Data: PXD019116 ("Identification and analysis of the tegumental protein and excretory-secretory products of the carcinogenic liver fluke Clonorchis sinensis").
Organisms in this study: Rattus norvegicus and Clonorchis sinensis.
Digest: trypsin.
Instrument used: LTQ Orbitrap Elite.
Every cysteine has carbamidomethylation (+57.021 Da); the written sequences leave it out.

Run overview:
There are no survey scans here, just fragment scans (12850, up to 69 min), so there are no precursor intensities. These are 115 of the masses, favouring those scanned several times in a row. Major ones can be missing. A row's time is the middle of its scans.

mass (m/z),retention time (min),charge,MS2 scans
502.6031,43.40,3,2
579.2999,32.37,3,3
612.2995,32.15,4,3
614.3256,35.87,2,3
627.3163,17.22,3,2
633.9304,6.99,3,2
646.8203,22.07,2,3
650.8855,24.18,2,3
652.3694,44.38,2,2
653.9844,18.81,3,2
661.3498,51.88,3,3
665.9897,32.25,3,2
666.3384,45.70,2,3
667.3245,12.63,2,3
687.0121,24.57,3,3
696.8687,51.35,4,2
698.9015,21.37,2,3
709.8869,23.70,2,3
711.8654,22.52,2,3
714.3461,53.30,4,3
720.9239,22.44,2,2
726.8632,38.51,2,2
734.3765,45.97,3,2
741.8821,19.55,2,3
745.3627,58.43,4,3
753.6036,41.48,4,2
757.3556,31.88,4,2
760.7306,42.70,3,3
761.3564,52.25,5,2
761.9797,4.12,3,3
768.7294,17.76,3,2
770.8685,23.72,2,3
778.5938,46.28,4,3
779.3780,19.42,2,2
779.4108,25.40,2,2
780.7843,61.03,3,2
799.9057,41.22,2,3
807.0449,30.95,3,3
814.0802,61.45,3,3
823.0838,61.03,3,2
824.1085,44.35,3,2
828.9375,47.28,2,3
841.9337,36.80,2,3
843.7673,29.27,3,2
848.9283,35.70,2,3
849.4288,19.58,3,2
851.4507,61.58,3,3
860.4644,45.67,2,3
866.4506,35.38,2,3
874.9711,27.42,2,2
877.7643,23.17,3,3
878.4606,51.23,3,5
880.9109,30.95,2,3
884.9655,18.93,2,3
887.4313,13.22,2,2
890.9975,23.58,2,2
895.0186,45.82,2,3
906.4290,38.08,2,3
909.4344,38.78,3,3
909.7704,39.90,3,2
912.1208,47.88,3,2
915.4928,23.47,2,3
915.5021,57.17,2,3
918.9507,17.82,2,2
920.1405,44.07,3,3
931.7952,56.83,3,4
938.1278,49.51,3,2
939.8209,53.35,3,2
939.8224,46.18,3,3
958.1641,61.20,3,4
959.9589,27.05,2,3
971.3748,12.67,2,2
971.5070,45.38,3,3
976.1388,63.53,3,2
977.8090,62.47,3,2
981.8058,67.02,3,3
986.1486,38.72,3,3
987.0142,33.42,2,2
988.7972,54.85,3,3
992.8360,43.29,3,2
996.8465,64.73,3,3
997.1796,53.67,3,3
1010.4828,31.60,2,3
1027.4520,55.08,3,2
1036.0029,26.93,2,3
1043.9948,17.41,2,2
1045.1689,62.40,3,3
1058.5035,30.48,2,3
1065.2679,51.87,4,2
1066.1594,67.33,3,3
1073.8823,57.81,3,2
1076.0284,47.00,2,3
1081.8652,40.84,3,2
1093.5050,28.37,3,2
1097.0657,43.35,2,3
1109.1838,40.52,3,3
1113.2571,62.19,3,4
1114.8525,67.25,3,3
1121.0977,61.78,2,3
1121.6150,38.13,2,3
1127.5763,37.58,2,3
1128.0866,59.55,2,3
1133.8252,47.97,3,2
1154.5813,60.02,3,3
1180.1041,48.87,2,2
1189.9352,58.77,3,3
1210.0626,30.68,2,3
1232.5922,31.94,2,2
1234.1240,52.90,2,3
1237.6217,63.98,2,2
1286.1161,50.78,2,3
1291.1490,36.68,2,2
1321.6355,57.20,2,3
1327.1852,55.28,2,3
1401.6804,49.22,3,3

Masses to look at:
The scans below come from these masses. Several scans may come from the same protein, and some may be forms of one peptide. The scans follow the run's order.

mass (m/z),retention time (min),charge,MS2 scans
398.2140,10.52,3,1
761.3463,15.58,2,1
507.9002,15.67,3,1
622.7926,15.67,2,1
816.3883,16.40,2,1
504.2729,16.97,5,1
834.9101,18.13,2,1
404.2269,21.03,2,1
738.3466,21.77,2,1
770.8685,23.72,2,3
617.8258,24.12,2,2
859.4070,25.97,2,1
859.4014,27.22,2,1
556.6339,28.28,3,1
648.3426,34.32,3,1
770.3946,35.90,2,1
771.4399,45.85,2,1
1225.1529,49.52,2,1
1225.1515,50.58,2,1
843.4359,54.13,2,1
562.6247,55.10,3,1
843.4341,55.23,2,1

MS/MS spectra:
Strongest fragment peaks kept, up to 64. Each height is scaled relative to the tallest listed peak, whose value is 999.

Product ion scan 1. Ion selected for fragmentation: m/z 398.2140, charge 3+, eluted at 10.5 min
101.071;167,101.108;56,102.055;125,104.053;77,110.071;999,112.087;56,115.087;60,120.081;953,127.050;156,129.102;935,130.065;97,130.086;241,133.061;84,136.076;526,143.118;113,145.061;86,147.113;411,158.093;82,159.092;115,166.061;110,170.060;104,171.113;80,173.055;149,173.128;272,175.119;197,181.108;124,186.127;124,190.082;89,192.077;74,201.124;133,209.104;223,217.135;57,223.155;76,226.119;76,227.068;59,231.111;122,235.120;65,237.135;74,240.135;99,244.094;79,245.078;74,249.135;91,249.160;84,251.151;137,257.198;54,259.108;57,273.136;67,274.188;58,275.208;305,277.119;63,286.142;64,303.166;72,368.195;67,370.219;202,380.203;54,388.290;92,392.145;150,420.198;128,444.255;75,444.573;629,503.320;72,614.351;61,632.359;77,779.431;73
Possible identities:
1. LGDQFEDIKK (confidence 99%)
Source protein: Pyruvate carboxylase (CSKR_100146, A0A8T1LZE6)
Annotated peaks:
120.08: F immonium
129.10: y(1)-H2O
147.11: y(1)
275.21: y(2)
130.09: y(1)-NH3
101.07: Q immonium
392.15: internal-FED
102.06: E immonium
143.12: a(2)
388.29: y(3)
171.11: b(2)
632.36: y(5)
779.43: y(6)
503.32: y(4)
303.17: y(7)+++
286.14: b(3)
614.35: y(5)-H2O
101.11: K immonium
257.20: y(2)-H2O

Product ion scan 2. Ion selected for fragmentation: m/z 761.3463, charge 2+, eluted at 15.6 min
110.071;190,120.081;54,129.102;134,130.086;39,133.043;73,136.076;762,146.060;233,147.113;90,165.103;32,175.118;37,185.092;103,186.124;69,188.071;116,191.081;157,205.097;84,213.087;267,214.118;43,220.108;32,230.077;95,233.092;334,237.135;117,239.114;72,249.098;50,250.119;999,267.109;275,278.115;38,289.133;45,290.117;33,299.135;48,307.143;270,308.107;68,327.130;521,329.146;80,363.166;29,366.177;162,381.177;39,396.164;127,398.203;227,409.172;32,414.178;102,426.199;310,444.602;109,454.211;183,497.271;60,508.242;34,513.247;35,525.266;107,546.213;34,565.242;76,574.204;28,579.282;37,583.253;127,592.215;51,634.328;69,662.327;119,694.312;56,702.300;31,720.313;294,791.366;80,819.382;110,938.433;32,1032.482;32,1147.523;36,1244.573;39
Possible identities:
1. NYPDNVVHEFCK (confidence 99%)
Source protein: Pyruvate carboxylase (CSKR_100146, A0A8T1LZE6)
Annotated peaks:
250.12: a(2)
136.08: Y immonium
327.13: internal-PDN
426.20: internal-PDNV
720.31: y(5)
267.11: internal-HE
307.14: y(2)
213.09: internal-PD
110.07: H immonium
454.21: y(3)
366.18: internal-VHE
129.10: y(1)-H2O
583.25: y(4)
396.16: internal-HEF-H2O
662.33: internal-PDNVVH
237.14: internal-VH
819.38: y(6)
525.27: internal-PDNVV
185.09: internal-PD-CO
414.18: internal-HEF
230.08: internal-DN
147.11: y(1)
329.15: internal-DNV
565.24: y(4)-H2O
133.04: C(cam) immonium
239.11: internal-HE-CO
186.12: internal-NV-CO
308.11: internal-FC
120.08: F immonium
249.10: internal-HE-H2O
289.13: y(2)-H2O
214.12: internal-NV
1244.57: y(10)
130.09: y(1)-NH3
278.12: b(2)
1147.52: y(9)
513.25: internal-VHEF
508.24: y(8)-NH3++
290.12: y(2)-NH3
702.30: y(5)-H2O
574.20: internal-HEFC

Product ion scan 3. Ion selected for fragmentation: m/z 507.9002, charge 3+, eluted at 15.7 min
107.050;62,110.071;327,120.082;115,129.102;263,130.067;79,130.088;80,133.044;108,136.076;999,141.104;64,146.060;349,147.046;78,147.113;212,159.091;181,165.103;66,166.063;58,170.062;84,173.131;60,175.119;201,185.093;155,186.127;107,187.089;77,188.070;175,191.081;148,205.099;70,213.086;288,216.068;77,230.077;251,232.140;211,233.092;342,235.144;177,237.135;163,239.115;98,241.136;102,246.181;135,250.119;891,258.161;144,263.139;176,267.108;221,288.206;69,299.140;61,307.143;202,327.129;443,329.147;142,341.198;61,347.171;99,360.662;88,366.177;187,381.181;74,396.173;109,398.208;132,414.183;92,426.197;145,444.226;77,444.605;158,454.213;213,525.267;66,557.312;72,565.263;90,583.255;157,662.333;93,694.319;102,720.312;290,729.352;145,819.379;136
Same neutral mass as scan 2, at another charge and at about the same time. Recurring here: that scan's y(1), y(2), y(3), y(4), y(5) and y(6).
Possible identities:
1. NYPDNVVHEFCK (confidence 99%)
Source protein: Pyruvate carboxylase (CSKR_100146, A0A8T1LZE6)
Annotated peaks:
136.08: Y immonium
250.12: a(2)
327.13: internal-PDN
110.07: H immonium
720.31: y(5)
129.10: y(1)-H2O
454.21: y(3)
147.11: y(1)
307.14: y(2)
366.18: internal-VHE
583.26: y(4)
426.20: internal-PDNV
329.15: internal-DNV
819.38: y(6)
120.08: F immonium
133.04: C(cam) immonium
347.17: a(3)
565.26: y(9)-H2O++
360.66: y(5)++
130.09: y(1)-NH3
525.27: internal-PDNVV

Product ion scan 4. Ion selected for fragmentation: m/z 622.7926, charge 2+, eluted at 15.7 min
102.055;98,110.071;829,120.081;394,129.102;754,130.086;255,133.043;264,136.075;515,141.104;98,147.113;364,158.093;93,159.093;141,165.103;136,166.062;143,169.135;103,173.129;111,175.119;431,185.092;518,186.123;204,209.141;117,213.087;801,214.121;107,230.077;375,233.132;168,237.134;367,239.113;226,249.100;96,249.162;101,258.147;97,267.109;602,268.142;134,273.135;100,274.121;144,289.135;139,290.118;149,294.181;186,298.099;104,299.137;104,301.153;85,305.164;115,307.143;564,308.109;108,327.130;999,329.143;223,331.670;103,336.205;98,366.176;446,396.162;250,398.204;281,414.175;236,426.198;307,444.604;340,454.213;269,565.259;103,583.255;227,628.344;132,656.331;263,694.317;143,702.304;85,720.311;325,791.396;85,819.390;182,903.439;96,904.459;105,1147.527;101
Against scan 2, this peptide measures about 277.11 Da lighter. Recurring here: scan 2's y(1), y(2), y(3), y(4), y(5), y(6) and y(9).
Possible identities:
1. PDNVVHEFCK (confidence 99%)
Source protein: Pyruvate carboxylase (CSKR_100146, A0A8T1LZE6)
Annotated peaks:
327.13: b(3)
110.07: H immonium
213.09: b(2)
129.10: y(1)-H2O
267.11: internal-HE
307.14: y(2)
185.09: a(2)
366.18: internal-VHE
120.08: F immonium
230.08: internal-DN
237.13: internal-VH
147.11: y(1)
720.31: y(5)
426.20: b(4)
398.20: a(4)
454.21: y(3)
133.04: C(cam) immonium
130.09: y(1)-NH3
414.18: internal-HEF
583.26: y(4)
239.11: internal-HE-CO
329.14: internal-DNV
819.39: y(6)
290.12: y(2)-NH3
289.14: y(2)-H2O
209.14: internal-VH-CO
308.11: internal-FC
299.14: a(3)
565.26: y(9)-H2O++
331.67: b(6)++
1147.53: y(9)
102.06: E immonium
336.21: internal-VVH
249.10: internal-HE-H2O
702.30: y(5)-H2O

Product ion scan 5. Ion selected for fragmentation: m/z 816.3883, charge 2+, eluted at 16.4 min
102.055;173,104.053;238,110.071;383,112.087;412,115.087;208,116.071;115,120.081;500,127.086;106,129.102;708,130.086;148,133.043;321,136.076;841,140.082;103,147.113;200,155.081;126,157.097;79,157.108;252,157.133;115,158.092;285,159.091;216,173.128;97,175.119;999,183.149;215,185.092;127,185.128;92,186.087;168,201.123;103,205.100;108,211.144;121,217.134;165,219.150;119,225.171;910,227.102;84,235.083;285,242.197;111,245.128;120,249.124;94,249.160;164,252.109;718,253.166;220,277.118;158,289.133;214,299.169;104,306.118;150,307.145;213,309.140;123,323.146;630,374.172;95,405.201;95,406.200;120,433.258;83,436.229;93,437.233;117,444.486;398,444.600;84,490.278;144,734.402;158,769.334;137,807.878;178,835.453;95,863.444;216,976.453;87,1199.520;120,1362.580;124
Possible identities:
1. RLYGPFECTTTMR (confidence 99%)
Source protein: Pyruvate carboxylase (CSKR_100146, A0A8T1LZE6)
Annotated peaks:
175.12: y(1)
136.08: Y immonium
120.08: F immonium
112.09: R-NH3 immonium
133.04: C(cam) immonium
158.09: y(1)-NH3
157.11: y(1)-H2O
104.05: M immonium
253.17: b(2)-NH3
863.44: b(7)
289.13: y(2)-NH3
807.88: prec-NH3++
102.06: E immonium
734.40: b(6)
490.28: b(4)
769.33: y(6)
1362.58: y(11)
1199.52: y(10)
242.20: a(2)
374.17: internal-PFE
835.45: a(7)
433.26: b(3)

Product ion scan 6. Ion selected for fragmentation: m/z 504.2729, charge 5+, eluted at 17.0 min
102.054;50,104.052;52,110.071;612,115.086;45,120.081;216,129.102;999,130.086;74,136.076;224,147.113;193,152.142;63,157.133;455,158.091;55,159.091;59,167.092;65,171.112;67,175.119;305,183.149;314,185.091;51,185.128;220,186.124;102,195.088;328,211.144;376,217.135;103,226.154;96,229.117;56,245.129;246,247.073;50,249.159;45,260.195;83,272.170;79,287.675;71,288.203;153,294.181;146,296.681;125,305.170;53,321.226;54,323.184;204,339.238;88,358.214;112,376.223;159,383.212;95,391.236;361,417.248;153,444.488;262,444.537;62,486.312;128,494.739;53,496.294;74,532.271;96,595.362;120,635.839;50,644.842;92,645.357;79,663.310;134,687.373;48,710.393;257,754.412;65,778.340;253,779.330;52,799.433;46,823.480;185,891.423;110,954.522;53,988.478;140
Possible identities:
1. HGKPSLAERPGASLKPLDMDELR (confidence 99%)
Source protein: Pyruvate carboxylase (CSKR_100146, A0A8T1LZE6)
Annotated peaks:
110.07: H immonium
195.09: b(2)
175.12: y(1)
778.34: y(6)
245.13: b(5)-H2O++
323.18: b(3)
288.20: y(2)
417.25: y(3)
988.48: y(8)
663.31: y(5)
891.42: y(7)
532.27: y(4)
644.84: b(13)++
339.24: internal-LKP
167.09: a(2)
158.09: y(1)-NH3
305.17: b(3)-H2O
494.74: y(8)++
104.05: M immonium
102.05: E immonium
635.84: b(13)-H2O++

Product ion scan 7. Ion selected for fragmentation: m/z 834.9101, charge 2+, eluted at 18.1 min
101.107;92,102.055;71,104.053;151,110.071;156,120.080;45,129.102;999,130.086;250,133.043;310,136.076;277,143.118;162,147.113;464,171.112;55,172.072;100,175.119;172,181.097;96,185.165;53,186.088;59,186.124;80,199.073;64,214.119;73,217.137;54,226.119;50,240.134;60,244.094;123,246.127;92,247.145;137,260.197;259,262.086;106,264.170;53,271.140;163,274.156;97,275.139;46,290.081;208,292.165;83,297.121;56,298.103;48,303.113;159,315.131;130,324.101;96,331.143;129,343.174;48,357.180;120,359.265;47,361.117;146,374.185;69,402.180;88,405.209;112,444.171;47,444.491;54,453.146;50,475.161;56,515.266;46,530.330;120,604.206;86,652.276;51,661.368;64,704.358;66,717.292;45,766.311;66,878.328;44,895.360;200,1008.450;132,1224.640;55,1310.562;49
Possible identities:
1. KYCEANELMGNVIK (confidence 99%)
Source protein: Pyruvate carboxylase (CSKR_100146, A0A8T1LZE6)
Annotated peaks:
129.10: y(1)-H2O
147.11: y(1)
133.04: C(cam) immonium
136.08: Y immonium
260.20: y(2)
130.09: y(1)-NH3
895.36: b(7)
271.14: internal-GNV
303.11: internal-MGN
104.05: M immonium
361.12: internal-CEA
1008.45: b(8)
315.13: internal-EAN
357.18: internal-NEL
530.33: y(5)
274.16: b(2)-H2O
101.11: a(1)
402.18: internal-MGNV
292.17: b(2)
102.06: E immonium
766.31: b(6)
661.37: y(6)
475.16: internal-CEAN
297.12: internal-EAN-H2O
264.17: a(2)
652.28: b(5)
453.15: internal-YCE
1310.56: b(11)
359.27: y(3)
444.17: internal-EANE
275.14: b(2)-NH3
878.33: b(7)-NH3

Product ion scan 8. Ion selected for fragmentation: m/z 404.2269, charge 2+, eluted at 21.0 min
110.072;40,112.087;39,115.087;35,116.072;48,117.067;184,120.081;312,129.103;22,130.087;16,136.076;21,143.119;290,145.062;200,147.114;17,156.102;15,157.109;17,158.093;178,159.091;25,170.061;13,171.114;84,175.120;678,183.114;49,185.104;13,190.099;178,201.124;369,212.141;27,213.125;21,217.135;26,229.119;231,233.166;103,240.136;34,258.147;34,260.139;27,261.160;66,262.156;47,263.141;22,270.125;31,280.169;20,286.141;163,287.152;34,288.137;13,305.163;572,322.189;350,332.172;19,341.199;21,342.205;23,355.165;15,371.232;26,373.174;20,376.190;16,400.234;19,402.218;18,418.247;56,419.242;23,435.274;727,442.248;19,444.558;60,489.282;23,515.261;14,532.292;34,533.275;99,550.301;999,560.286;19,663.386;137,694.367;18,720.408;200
Possible identities:
1. SGLDIFR (confidence 99%)
Source protein: Pyruvate carboxylase (CSKR_100146, A0A8T1LZE6)
Annotated peaks:
550.30: y(4)
435.27: y(3)
175.12: y(1)
305.16: y(2)-NH3
201.12: internal-LD-CO
322.19: y(2)
120.08: F immonium
143.12: internal-GL-CO
229.12: internal-LD
145.06: b(2)
720.41: y(6)
117.07: a(2)
158.09: y(1)-NH3
286.14: internal-GLD
663.39: y(5)
233.17: internal-IF-CO
533.28: y(4)-NH3
171.11: internal-GL
261.16: internal-IF
418.25: y(3)-NH3
112.09: R-NH3 immonium
240.14: b(3)-H2O
532.29: y(4)-H2O
258.15: b(3)
342.21: internal-LDI
373.17: b(4)
157.11: y(1)-H2O
376.19: internal-DIF
355.17: b(4)-H2O

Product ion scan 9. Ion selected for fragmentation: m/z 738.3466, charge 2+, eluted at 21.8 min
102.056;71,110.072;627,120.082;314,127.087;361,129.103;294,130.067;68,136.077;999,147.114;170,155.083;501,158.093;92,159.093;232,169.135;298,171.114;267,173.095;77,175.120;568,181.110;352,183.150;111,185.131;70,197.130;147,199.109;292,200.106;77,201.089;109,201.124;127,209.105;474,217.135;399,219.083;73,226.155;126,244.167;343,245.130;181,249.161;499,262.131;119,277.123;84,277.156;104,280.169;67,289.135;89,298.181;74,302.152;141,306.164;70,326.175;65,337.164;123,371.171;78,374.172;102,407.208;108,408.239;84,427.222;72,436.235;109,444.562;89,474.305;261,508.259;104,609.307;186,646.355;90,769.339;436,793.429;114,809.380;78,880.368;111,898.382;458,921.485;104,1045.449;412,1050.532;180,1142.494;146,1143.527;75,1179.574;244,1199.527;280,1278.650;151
Relative to scan 5, the neutral mass is about 156.08 Da lighter. The peaks in common include that scan's y(1), y(6) and y(10).
Possible identities:
1. LYGPFECTTTMR (confidence 99%)
Source protein: Pyruvate carboxylase (CSKR_100146, A0A8T1LZE6)
Annotated peaks:
136.08: Y immonium
175.12: y(1)
249.16: a(2)
898.38: y(7)
769.34: y(6)
1045.45: y(8)
120.08: F immonium
1199.53: y(10)
609.31: y(5)
1142.49: y(9)
302.15: internal-GPF
880.37: y(7)-H2O
407.21: y(3)
508.26: y(4)
277.16: b(2)
374.17: internal-PFE
158.09: y(1)-NH3
289.14: y(2)-NH3
102.06: E immonium
306.16: y(2)

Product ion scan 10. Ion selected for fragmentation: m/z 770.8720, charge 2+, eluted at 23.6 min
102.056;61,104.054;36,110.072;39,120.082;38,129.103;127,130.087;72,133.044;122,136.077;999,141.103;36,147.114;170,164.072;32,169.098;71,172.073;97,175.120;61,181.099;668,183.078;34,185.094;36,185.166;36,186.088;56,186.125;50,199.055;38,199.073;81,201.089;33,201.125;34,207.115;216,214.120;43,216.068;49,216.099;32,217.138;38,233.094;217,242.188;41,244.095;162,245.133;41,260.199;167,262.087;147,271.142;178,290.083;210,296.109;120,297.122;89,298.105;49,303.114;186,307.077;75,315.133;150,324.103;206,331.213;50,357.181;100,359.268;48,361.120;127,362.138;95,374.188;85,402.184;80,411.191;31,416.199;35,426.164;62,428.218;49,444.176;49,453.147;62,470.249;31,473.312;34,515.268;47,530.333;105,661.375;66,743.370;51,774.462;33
Against scan 7, the neutral mass is about 128.08 Da lighter. Recurring here: scan 7's y(1), y(2), y(3), y(5) and y(6).
Possible identities:
1. YCEANELMGNVIK (confidence 99%)
Source protein: Pyruvate carboxylase (CSKR_100146, A0A8T1LZE6)
Annotated peaks:
136.08: Y immonium
324.10: b(2)
303.11: internal-MGN
271.14: internal-GNV
147.11: y(1)
260.20: y(2)
315.13: internal-EAN
129.10: y(1)-H2O
361.12: internal-CEA
133.04: C(cam) immonium
296.11: a(2)
530.33: y(5)
357.18: internal-NEL
297.12: internal-EAN-H2O
402.18: internal-MGNV
130.09: y(1)-NH3
661.38: y(6)
453.15: b(3)
102.06: E immonium
428.22: internal-ANEL
444.18: internal-EANE
359.27: y(3)
242.19: y(2)-H2O
104.05: M immonium
416.20: internal-LMGN
473.31: y(4)
774.46: y(7)

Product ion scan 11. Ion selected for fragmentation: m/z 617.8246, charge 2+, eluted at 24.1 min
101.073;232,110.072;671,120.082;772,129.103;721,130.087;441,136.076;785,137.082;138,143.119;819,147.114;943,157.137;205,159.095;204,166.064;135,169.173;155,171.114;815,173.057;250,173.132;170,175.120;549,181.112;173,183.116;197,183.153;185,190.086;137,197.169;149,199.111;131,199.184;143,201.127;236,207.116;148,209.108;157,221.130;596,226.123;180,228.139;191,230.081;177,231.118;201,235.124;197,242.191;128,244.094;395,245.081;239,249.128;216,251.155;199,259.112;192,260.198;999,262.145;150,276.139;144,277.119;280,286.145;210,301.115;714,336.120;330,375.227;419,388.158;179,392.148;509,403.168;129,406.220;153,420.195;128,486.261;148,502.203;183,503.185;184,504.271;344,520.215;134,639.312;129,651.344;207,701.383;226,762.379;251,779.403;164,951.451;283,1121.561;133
Possible identities:
1. LGLGDQFEDIK (confidence 99%)
Source protein: Pyruvate carboxylase (CSKR_100146, A0A8T1LZE6)
Annotated peaks:
260.20: y(2)
147.11: y(1)
143.12: a(2)
171.11: b(2)
120.08: F immonium
129.10: y(1)-H2O
301.12: internal-GDQ
392.15: internal-FED
130.09: y(1)-NH3
375.23: y(3)
504.27: y(4)
951.45: y(8)
762.38: y(6)-NH3
101.07: Q immonium
651.34: y(5)
779.40: y(6)
486.26: y(4)-H2O
1121.56: y(10)
242.19: y(2)-H2O

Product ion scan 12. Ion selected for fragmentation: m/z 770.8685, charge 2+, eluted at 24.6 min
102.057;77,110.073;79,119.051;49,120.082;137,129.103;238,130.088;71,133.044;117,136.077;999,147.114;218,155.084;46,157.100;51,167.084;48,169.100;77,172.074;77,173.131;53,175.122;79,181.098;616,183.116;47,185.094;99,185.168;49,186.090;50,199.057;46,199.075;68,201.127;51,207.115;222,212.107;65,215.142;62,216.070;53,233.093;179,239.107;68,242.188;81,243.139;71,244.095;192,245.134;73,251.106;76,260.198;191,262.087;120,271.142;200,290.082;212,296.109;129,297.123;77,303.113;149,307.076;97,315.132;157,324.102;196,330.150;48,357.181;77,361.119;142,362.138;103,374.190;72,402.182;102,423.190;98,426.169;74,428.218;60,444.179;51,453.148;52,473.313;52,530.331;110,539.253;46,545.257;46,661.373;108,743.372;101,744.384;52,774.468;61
Same precursor as scan 10. Recurring here: that scan's b(2), b(3), y(1), y(2), y(4), y(5), y(6) and y(7).
Possible identities:
1. YCEANELMGNVIK (confidence 99%)
Source protein: Pyruvate carboxylase (CSKR_100146, A0A8T1LZE6)
Annotated peaks:
136.08: Y immonium
129.10: y(1)-H2O
147.11: y(1)
271.14: internal-GNV
324.10: b(2)
260.20: y(2)
315.13: internal-EAN
303.11: internal-MGN
361.12: internal-CEA
296.11: a(2)
133.04: C(cam) immonium
530.33: y(5)
661.37: y(6)
402.18: internal-MGNV
242.19: y(2)-H2O
297.12: internal-EAN-H2O
102.06: E immonium
357.18: internal-NEL
130.09: y(1)-NH3
774.47: y(7)
428.22: internal-ANEL
473.31: y(4)
453.15: b(3)
444.18: internal-EANE

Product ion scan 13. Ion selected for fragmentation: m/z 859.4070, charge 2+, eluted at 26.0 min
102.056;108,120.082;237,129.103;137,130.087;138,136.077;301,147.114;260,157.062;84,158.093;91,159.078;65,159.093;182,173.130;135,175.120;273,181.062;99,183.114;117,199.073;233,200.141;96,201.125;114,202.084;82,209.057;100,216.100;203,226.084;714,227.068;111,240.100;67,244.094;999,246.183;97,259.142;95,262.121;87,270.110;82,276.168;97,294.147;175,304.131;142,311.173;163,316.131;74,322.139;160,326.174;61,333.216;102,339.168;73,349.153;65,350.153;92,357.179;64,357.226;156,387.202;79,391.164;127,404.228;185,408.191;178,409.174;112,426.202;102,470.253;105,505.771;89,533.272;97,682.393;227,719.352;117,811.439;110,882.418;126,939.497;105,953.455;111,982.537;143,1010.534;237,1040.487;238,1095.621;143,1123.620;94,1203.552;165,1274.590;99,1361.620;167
Possible identities:
1. ENISAYSAYWEQTR (confidence 99%)
Source protein: Pyruvate carboxylase (CSKR_100146, A0A8T1LZE6)
Annotated peaks:
244.09: b(2)
226.08: b(2)-H2O
136.08: Y immonium
175.12: y(1)
1040.49: y(8)
216.10: a(2)
404.23: y(3)
159.09: W immonium
1361.62: y(11)
1203.55: y(9)
322.14: internal-SAY
304.13: internal-SAY-H2O
882.42: y(6)
719.35: y(5)
409.17: internal-SAYS
227.07: b(2)-NH3
953.46: y(7)
102.06: a(1)
426.20: b(4)-H2O
1274.59: y(10)
533.27: y(4)
276.17: y(2)
259.14: y(2)-NH3
350.15: internal-YW
158.09: y(1)-NH3
387.20: y(3)-NH3
316.13: internal-WE
339.17: b(3)-H2O
159.08: internal-SA
357.18: b(3)
Apparently also in the isolation window: SLRPLDEQAIFNSVK (2+, m/z 858.98): y(1) 147.11, b(2) 201.13, y(2) 246.18, y(3) 333.22, b(3) 357.23, b(6) 682.39, b(7) 811.44, b(8) 939.50, b(9) 1010.53, b(10) 1123.62

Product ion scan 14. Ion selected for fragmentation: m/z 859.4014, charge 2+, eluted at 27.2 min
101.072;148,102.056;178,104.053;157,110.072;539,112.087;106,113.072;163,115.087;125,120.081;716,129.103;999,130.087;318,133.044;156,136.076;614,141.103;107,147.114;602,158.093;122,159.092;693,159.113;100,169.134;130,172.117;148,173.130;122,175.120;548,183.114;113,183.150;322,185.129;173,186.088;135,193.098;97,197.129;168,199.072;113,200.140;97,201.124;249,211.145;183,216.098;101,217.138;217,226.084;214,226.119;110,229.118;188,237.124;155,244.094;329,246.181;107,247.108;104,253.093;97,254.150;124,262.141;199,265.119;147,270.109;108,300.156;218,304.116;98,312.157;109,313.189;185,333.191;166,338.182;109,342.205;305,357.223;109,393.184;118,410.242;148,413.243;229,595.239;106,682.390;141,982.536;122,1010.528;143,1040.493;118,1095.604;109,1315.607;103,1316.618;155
Possible identities:
1. ENISAYSAYWEQTR (confidence 50%)
Source protein: Pyruvate carboxylase (CSKR_100146, A0A8T1LZE6), if the peptide is right
Annotated peaks:
159.09: W immonium
136.08: Y immonium
175.12: y(1)
244.09: b(2)
226.08: b(2)-H2O
102.06: a(1)
101.07: Q immonium
158.09: y(1)-NH3
1040.49: y(8)
112.09: R-NH3 immonium
216.10: a(2)

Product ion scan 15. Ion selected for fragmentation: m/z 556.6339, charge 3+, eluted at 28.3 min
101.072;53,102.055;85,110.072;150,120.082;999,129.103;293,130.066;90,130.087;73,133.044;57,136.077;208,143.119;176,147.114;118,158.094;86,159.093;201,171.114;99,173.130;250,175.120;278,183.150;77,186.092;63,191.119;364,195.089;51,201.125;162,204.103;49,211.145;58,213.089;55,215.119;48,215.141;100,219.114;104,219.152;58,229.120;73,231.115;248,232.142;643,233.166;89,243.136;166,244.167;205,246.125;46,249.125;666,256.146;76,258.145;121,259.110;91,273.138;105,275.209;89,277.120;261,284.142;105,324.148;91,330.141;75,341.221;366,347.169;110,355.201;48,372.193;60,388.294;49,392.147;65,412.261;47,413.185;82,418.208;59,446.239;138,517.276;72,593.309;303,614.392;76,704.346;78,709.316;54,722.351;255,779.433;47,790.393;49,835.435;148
Compared with scan 1, the neutral mass is about 475.26 Da heavier. Recurring here: scan 1's y(1), y(2), y(3) and y(6).
Possible identities:
1. AFSLGLGDQFEDIKK (confidence 65%)
Source protein: Pyruvate carboxylase (CSKR_100146, A0A8T1LZE6), if the peptide is right
Annotated peaks:
120.08: F immonium
191.12: a(2)
129.10: y(1)-H2O
147.11: y(1)
219.11: b(2)
275.21: y(2)
102.06: E immonium
130.09: y(1)-NH3
101.07: Q immonium
388.29: y(3)
779.43: y(6)

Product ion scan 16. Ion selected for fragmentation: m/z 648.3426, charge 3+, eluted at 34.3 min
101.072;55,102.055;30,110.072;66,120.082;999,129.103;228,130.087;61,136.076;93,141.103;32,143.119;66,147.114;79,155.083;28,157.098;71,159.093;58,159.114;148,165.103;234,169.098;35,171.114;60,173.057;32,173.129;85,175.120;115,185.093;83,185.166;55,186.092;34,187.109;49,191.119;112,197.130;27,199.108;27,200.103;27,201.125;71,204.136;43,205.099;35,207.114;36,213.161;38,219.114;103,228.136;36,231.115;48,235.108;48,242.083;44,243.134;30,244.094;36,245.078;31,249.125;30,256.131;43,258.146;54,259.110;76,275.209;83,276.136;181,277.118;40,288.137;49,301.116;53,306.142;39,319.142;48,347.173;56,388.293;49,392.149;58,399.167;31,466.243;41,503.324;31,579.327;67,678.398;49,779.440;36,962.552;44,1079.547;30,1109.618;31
Relative to scan 1, the neutral mass is about 750.39 Da heavier. The peaks in common include that scan's y(1), y(2), y(3), y(4) and y(6).
Possible identities:
1. FQAFSLGLGDQFEDIKK (confidence 99%)
Source protein: Pyruvate carboxylase (CSKR_100146, A0A8T1LZE6)
Annotated peaks:
120.08: F immonium
129.10: y(1)-H2O
276.14: b(2)
275.21: y(2)
147.11: y(1)
259.11: b(2)-NH3
130.09: y(1)-NH3
392.15: internal-FED
347.17: b(3)
101.07: Q immonium
258.15: internal-SLG
301.12: internal-GDQ
388.29: y(3)
228.14: internal-GLG
779.44: y(6)
503.32: y(4)
102.06: E immonium
1079.55: y(9)

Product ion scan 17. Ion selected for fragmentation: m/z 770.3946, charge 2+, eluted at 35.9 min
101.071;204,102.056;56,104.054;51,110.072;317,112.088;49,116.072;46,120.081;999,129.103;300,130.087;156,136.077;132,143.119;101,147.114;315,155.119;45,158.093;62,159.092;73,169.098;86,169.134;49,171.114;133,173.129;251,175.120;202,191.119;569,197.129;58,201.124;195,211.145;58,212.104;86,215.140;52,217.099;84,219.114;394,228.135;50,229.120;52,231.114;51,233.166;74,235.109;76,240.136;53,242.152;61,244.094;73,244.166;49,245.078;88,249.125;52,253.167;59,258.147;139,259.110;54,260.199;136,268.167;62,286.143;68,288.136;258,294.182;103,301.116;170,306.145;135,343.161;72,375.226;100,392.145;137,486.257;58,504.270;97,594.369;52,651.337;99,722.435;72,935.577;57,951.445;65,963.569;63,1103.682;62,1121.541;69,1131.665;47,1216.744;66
Against scan 11, this peptide measures about 305.14 Da heavier. Shared peaks include scan 11's y(1), y(2), y(3), y(4), y(5), y(8) and y(10).
Possible identities:
1. AFSLGLGDQFEDIK (confidence 99%)
Source protein: Pyruvate carboxylase (CSKR_100146, A0A8T1LZE6)
Annotated peaks:
120.08: F immonium
191.12: a(2)
219.11: b(2)
147.11: y(1)
129.10: y(1)-H2O
288.14: b(3)-H2O
173.13: internal-SL-CO
101.07: Q immonium
201.12: internal-SL
301.12: internal-GDQ
130.09: y(1)-NH3
258.15: internal-SLG
392.15: internal-FED
260.20: y(2)
306.15: b(3)
171.11: internal-LG
143.12: internal-LG-CO
375.23: y(3)
651.34: y(5)
504.27: y(4)
245.08: internal-ED
217.10: internal-FS-H2O
235.11: internal-FS
244.09: internal-DQ
343.16: internal-GLGD
1121.54: y(10)
286.14: internal-LGD
951.45: y(8)
486.26: y(4)-H2O
102.06: E immonium
240.14: internal-SLG-H2O
229.12: internal-DI
228.14: internal-GLG

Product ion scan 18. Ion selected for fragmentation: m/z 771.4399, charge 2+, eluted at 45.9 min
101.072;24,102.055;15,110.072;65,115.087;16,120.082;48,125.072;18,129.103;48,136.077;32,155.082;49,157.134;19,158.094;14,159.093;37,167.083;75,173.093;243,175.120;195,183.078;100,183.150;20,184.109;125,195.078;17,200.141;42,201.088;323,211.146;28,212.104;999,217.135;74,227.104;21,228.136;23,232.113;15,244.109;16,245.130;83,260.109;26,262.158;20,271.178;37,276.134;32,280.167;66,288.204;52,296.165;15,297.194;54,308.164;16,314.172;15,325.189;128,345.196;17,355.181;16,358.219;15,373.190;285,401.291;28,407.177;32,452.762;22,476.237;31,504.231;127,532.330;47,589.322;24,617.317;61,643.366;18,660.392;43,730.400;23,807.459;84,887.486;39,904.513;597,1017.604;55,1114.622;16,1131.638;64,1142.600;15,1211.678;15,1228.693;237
Possible identities:
1. EAIPNIPFQMLLR (confidence 99%)
Source protein: Pyruvate carboxylase (CSKR_100146, A0A8T1LZE6)
Annotated peaks:
212.10: internal-PN
904.51: y(7)
201.09: b(2)
373.19: internal-PFQ
173.09: a(2)
1228.69: y(10)
175.12: y(1)
325.19: internal-IPN
504.23: internal-PFQM
184.11: internal-PN-CO
183.08: b(2)-H2O
807.46: y(6)
245.13: internal-PF
217.14: internal-PF-CO
1131.64: y(9)
617.32: internal-PFQML
1017.60: y(8)
288.20: y(2)
120.08: F immonium
532.33: y(4)
660.39: y(5)
200.14: internal-NI-CO
887.49: y(7)-NH3
271.18: y(2)-NH3
407.18: internal-FQM
276.13: internal-FQ
211.15: internal-IP
401.29: y(3)
260.11: internal-QM
101.07: Q immonium
228.14: internal-NI
730.40: internal-PFQMLL
452.76: y(7)++
183.15: internal-IP-CO
643.37: y(5)-NH3
1114.62: y(9)-NH3
358.22: internal-MLL
314.17: b(3)
296.17: b(3)-H2O
1211.68: y(10)-NH3
232.11: internal-QM-CO
102.06: a(1)
158.09: y(1)-NH3

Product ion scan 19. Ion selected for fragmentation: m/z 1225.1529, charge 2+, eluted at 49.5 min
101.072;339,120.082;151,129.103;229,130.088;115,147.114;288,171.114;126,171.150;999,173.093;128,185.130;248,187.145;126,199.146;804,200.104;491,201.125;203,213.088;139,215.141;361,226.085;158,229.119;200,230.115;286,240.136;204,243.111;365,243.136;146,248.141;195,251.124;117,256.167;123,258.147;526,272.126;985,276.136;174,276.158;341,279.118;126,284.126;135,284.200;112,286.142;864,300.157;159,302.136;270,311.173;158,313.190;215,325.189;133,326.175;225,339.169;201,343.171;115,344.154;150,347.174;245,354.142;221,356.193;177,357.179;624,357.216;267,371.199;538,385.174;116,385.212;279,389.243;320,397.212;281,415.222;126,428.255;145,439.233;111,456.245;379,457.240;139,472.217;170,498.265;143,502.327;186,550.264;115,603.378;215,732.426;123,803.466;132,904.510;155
Possible identities:
1. VVGDLAQFMTQNQLTAETLLEK (confidence 99%)
Source protein: Pyruvate carboxylase (CSKR_100146, A0A8T1LZE6)
Annotated peaks:
171.15: a(2)
272.13: internal-VGD
286.14: internal-GDL
199.15: b(2)
357.18: internal-GDLA
371.20: b(4)
258.15: y(2)-H2O
276.16: y(2)
101.07: Q immonium
389.24: y(3)
147.11: y(1)
385.21: internal-VGDL
302.14: internal-TAE
347.17: internal-AQF
129.10: y(1)-H2O
313.19: internal-LAQ
603.38: y(5)
502.33: y(4)
356.19: internal-NQL
472.22: internal-TQNQ
300.16: internal-DLA
904.51: y(8)
120.08: F immonium
284.13: internal-TAE-H2O
803.47: y(7)
415.22: internal-LTAE
256.17: b(3)
732.43: y(6)
130.09: y(1)-NH3

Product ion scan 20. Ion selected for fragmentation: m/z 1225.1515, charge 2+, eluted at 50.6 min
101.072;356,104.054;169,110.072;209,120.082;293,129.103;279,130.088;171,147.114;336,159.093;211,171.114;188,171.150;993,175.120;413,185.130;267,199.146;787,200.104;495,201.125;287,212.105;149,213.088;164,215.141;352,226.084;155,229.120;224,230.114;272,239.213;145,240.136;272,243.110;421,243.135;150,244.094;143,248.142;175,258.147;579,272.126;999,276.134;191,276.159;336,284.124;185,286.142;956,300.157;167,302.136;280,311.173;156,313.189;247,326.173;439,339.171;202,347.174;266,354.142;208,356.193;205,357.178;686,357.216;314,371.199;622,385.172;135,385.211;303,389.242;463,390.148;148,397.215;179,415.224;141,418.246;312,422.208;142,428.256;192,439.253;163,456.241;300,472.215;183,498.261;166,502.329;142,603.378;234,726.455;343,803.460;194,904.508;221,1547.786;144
Same precursor as scan 19. The peaks in common include scan 19's b(4), y(1), y(2), y(3), y(4), y(5), y(7) and y(8).
Possible identities:
1. VVGDLAQFMTQNQLTAETLLEK (confidence 90%)
Source protein: Pyruvate carboxylase (CSKR_100146, A0A8T1LZE6)
Annotated peaks:
272.13: internal-VGD
171.15: a(2)
286.14: internal-GDL
199.15: b(2)
357.18: internal-GDLA
371.20: b(4)
258.15: y(2)-H2O
389.24: y(3)
101.07: Q immonium
276.16: y(2)
147.11: y(1)
385.21: internal-VGDL
120.08: F immonium
302.14: internal-TAE
129.10: y(1)-H2O
347.17: internal-AQF
313.19: internal-LAQ
603.38: y(5)
904.51: y(8)
803.46: y(7)
284.12: internal-TAE-H2O
130.09: y(1)-NH3
104.05: M immonium
300.16: internal-DLA
502.33: y(4)
415.22: internal-LTAE

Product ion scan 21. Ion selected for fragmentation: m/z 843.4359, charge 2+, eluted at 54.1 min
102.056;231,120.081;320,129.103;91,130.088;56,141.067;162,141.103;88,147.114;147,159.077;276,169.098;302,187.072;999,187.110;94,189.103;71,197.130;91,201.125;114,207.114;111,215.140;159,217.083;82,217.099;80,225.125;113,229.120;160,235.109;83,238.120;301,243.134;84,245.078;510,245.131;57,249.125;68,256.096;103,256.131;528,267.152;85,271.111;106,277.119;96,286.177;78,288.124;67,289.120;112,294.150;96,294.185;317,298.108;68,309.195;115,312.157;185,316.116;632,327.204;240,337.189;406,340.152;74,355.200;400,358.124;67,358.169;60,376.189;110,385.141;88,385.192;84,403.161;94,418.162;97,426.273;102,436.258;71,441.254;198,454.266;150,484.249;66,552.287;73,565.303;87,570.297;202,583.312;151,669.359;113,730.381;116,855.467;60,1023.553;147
Possible identities:
1. ADELSFPASVVEFFK (confidence 99%)
Source protein: Pyruvate carboxylase (CSKR_100146, A0A8T1LZE6)
Annotated peaks:
187.07: b(2)
316.12: b(3)
256.13: internal-PAS
355.20: internal-PASV
120.08: F immonium
294.19: y(2)
238.12: internal-PAS-H2O
159.08: a(2)
102.06: E immonium
570.30: y(4)
441.25: y(3)
583.31: internal-PASVVE
454.27: internal-PASVV
147.11: y(1)
1023.55: y(9)
669.36: y(5)
376.19: internal-VEF
129.10: y(1)-H2O
286.18: internal-SVV
552.29: y(4)-H2O
298.11: b(3)-H2O
288.12: a(3)
855.47: y(7)
130.09: y(1)-NH3

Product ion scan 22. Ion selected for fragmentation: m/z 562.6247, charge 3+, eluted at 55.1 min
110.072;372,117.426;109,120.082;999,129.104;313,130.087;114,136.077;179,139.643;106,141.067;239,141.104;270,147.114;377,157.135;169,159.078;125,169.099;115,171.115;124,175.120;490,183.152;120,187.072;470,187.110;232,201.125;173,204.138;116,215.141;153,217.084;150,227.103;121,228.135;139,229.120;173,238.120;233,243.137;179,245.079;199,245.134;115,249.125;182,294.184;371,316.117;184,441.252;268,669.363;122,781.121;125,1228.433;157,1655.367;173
The same neutral mass as scan 21, in a different charge state. The peaks in common include scan 21's b(2), b(3), y(1), y(2), y(3) and y(5).
Possible identities:
1. ADELSFPASVVEFFK (confidence 90%)
Source protein: Pyruvate carboxylase (CSKR_100146, A0A8T1LZE6)
Annotated peaks:
120.08: F immonium
187.07: b(2)
147.11: y(1)
294.18: y(2)
129.10: y(1)-H2O
441.25: y(3)
316.12: b(3)
159.08: a(2)
669.36: y(5)
130.09: y(1)-NH3

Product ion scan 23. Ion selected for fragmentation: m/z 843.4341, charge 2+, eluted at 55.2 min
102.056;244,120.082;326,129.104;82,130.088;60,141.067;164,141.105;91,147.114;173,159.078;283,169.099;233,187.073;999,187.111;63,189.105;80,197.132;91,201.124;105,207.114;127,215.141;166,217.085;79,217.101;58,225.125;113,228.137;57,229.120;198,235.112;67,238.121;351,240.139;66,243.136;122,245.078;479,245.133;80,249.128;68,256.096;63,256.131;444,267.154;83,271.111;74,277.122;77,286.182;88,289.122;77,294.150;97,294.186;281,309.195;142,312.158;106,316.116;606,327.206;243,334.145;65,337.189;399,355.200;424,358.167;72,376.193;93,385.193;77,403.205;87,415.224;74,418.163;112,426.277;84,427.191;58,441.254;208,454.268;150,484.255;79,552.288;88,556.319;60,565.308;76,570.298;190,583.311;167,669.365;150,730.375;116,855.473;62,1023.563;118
Same neutral mass as scan 22, at another charge and at about the same time. The peaks in common include that scan's b(2), b(3), y(1), y(2), y(3) and y(5).
Possible identities:
1. ADELSFPASVVEFFK (confidence 99%)
Source protein: Pyruvate carboxylase (CSKR_100146, A0A8T1LZE6)
Annotated peaks:
187.07: b(2)
316.12: b(3)
256.13: internal-PAS
355.20: internal-PASV
238.12: internal-PAS-H2O
120.08: F immonium
159.08: a(2)
294.19: y(2)
102.06: E immonium
441.25: y(3)
570.30: y(4)
147.11: y(1)
583.31: internal-PASVVE
454.27: internal-PASVV
669.37: y(5)
1023.56: y(9)
376.19: internal-VEF
552.29: y(4)-H2O
403.21: internal-SFPA
129.10: y(1)-H2O
415.22: internal-SVVE
358.17: internal-DEL
855.47: y(7)
130.09: y(1)-NH3

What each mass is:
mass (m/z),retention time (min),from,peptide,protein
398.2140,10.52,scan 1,LGDQFEDIKK,Pyruvate carboxylase (A0A8T1LZE6)
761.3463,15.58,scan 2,NYPDNVVHEFCK,Pyruvate carboxylase (A0A8T1LZE6)
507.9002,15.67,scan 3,NYPDNVVHEFCK,Pyruvate carboxylase (A0A8T1LZE6)
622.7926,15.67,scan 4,PDNVVHEFCK,Pyruvate carboxylase (A0A8T1LZE6)
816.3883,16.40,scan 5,RLYGPFECTTTMR,Pyruvate carboxylase (A0A8T1LZE6)
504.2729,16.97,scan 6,HGKPSLAERPGASLKPLDMDELR,Pyruvate carboxylase (A0A8T1LZE6)
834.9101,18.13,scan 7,KYCEANELMGNVIK,Pyruvate carboxylase (A0A8T1LZE6)
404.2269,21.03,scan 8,SGLDIFR,Pyruvate carboxylase (A0A8T1LZE6)
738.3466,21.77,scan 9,LYGPFECTTTMR,Pyruvate carboxylase (A0A8T1LZE6)
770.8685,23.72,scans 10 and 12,YCEANELMGNVIK,Pyruvate carboxylase (A0A8T1LZE6)
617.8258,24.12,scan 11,LGLGDQFEDIK,Pyruvate carboxylase (A0A8T1LZE6)
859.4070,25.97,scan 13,ENISAYSAYWEQTR,Pyruvate carboxylase (A0A8T1LZE6)
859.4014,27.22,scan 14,ENISAYSAYWEQTR (only a guess),"Pyruvate carboxylase (A0A8T1LZE6), if the peptide is right"
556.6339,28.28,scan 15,AFSLGLGDQFEDIKK (uncertain),"Pyruvate carboxylase (A0A8T1LZE6), if the peptide is right"
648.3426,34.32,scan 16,FQAFSLGLGDQFEDIKK,Pyruvate carboxylase (A0A8T1LZE6)
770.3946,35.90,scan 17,AFSLGLGDQFEDIK,Pyruvate carboxylase (A0A8T1LZE6)
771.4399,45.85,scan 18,EAIPNIPFQMLLR,Pyruvate carboxylase (A0A8T1LZE6)
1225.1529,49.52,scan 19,VVGDLAQFMTQNQLTAETLLEK,Pyruvate carboxylase (A0A8T1LZE6)
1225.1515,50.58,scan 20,VVGDLAQFMTQNQLTAETLLEK,Pyruvate carboxylase (A0A8T1LZE6)
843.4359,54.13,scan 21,ADELSFPASVVEFFK,Pyruvate carboxylase (A0A8T1LZE6)
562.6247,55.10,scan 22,ADELSFPASVVEFFK,Pyruvate carboxylase (A0A8T1LZE6)
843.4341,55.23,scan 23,ADELSFPASVVEFFK,Pyruvate carboxylase (A0A8T1LZE6)

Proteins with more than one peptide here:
- Scans 1, 2, 3, 4, 5, 6, 7, 8, 9, 10, 11, 12, 13, 16, 17, 18, 19, 20, 21, 22 and 23: 16 peptides of Pyruvate carboxylase (CSKR_100146, A0A8T1LZE6). These scans cover residues 639-651, 660-671, 676-682, 836-862, 883-913, 920-956 and 976-998 of its 1185 residues. Scans 14 and 15 may belong here too.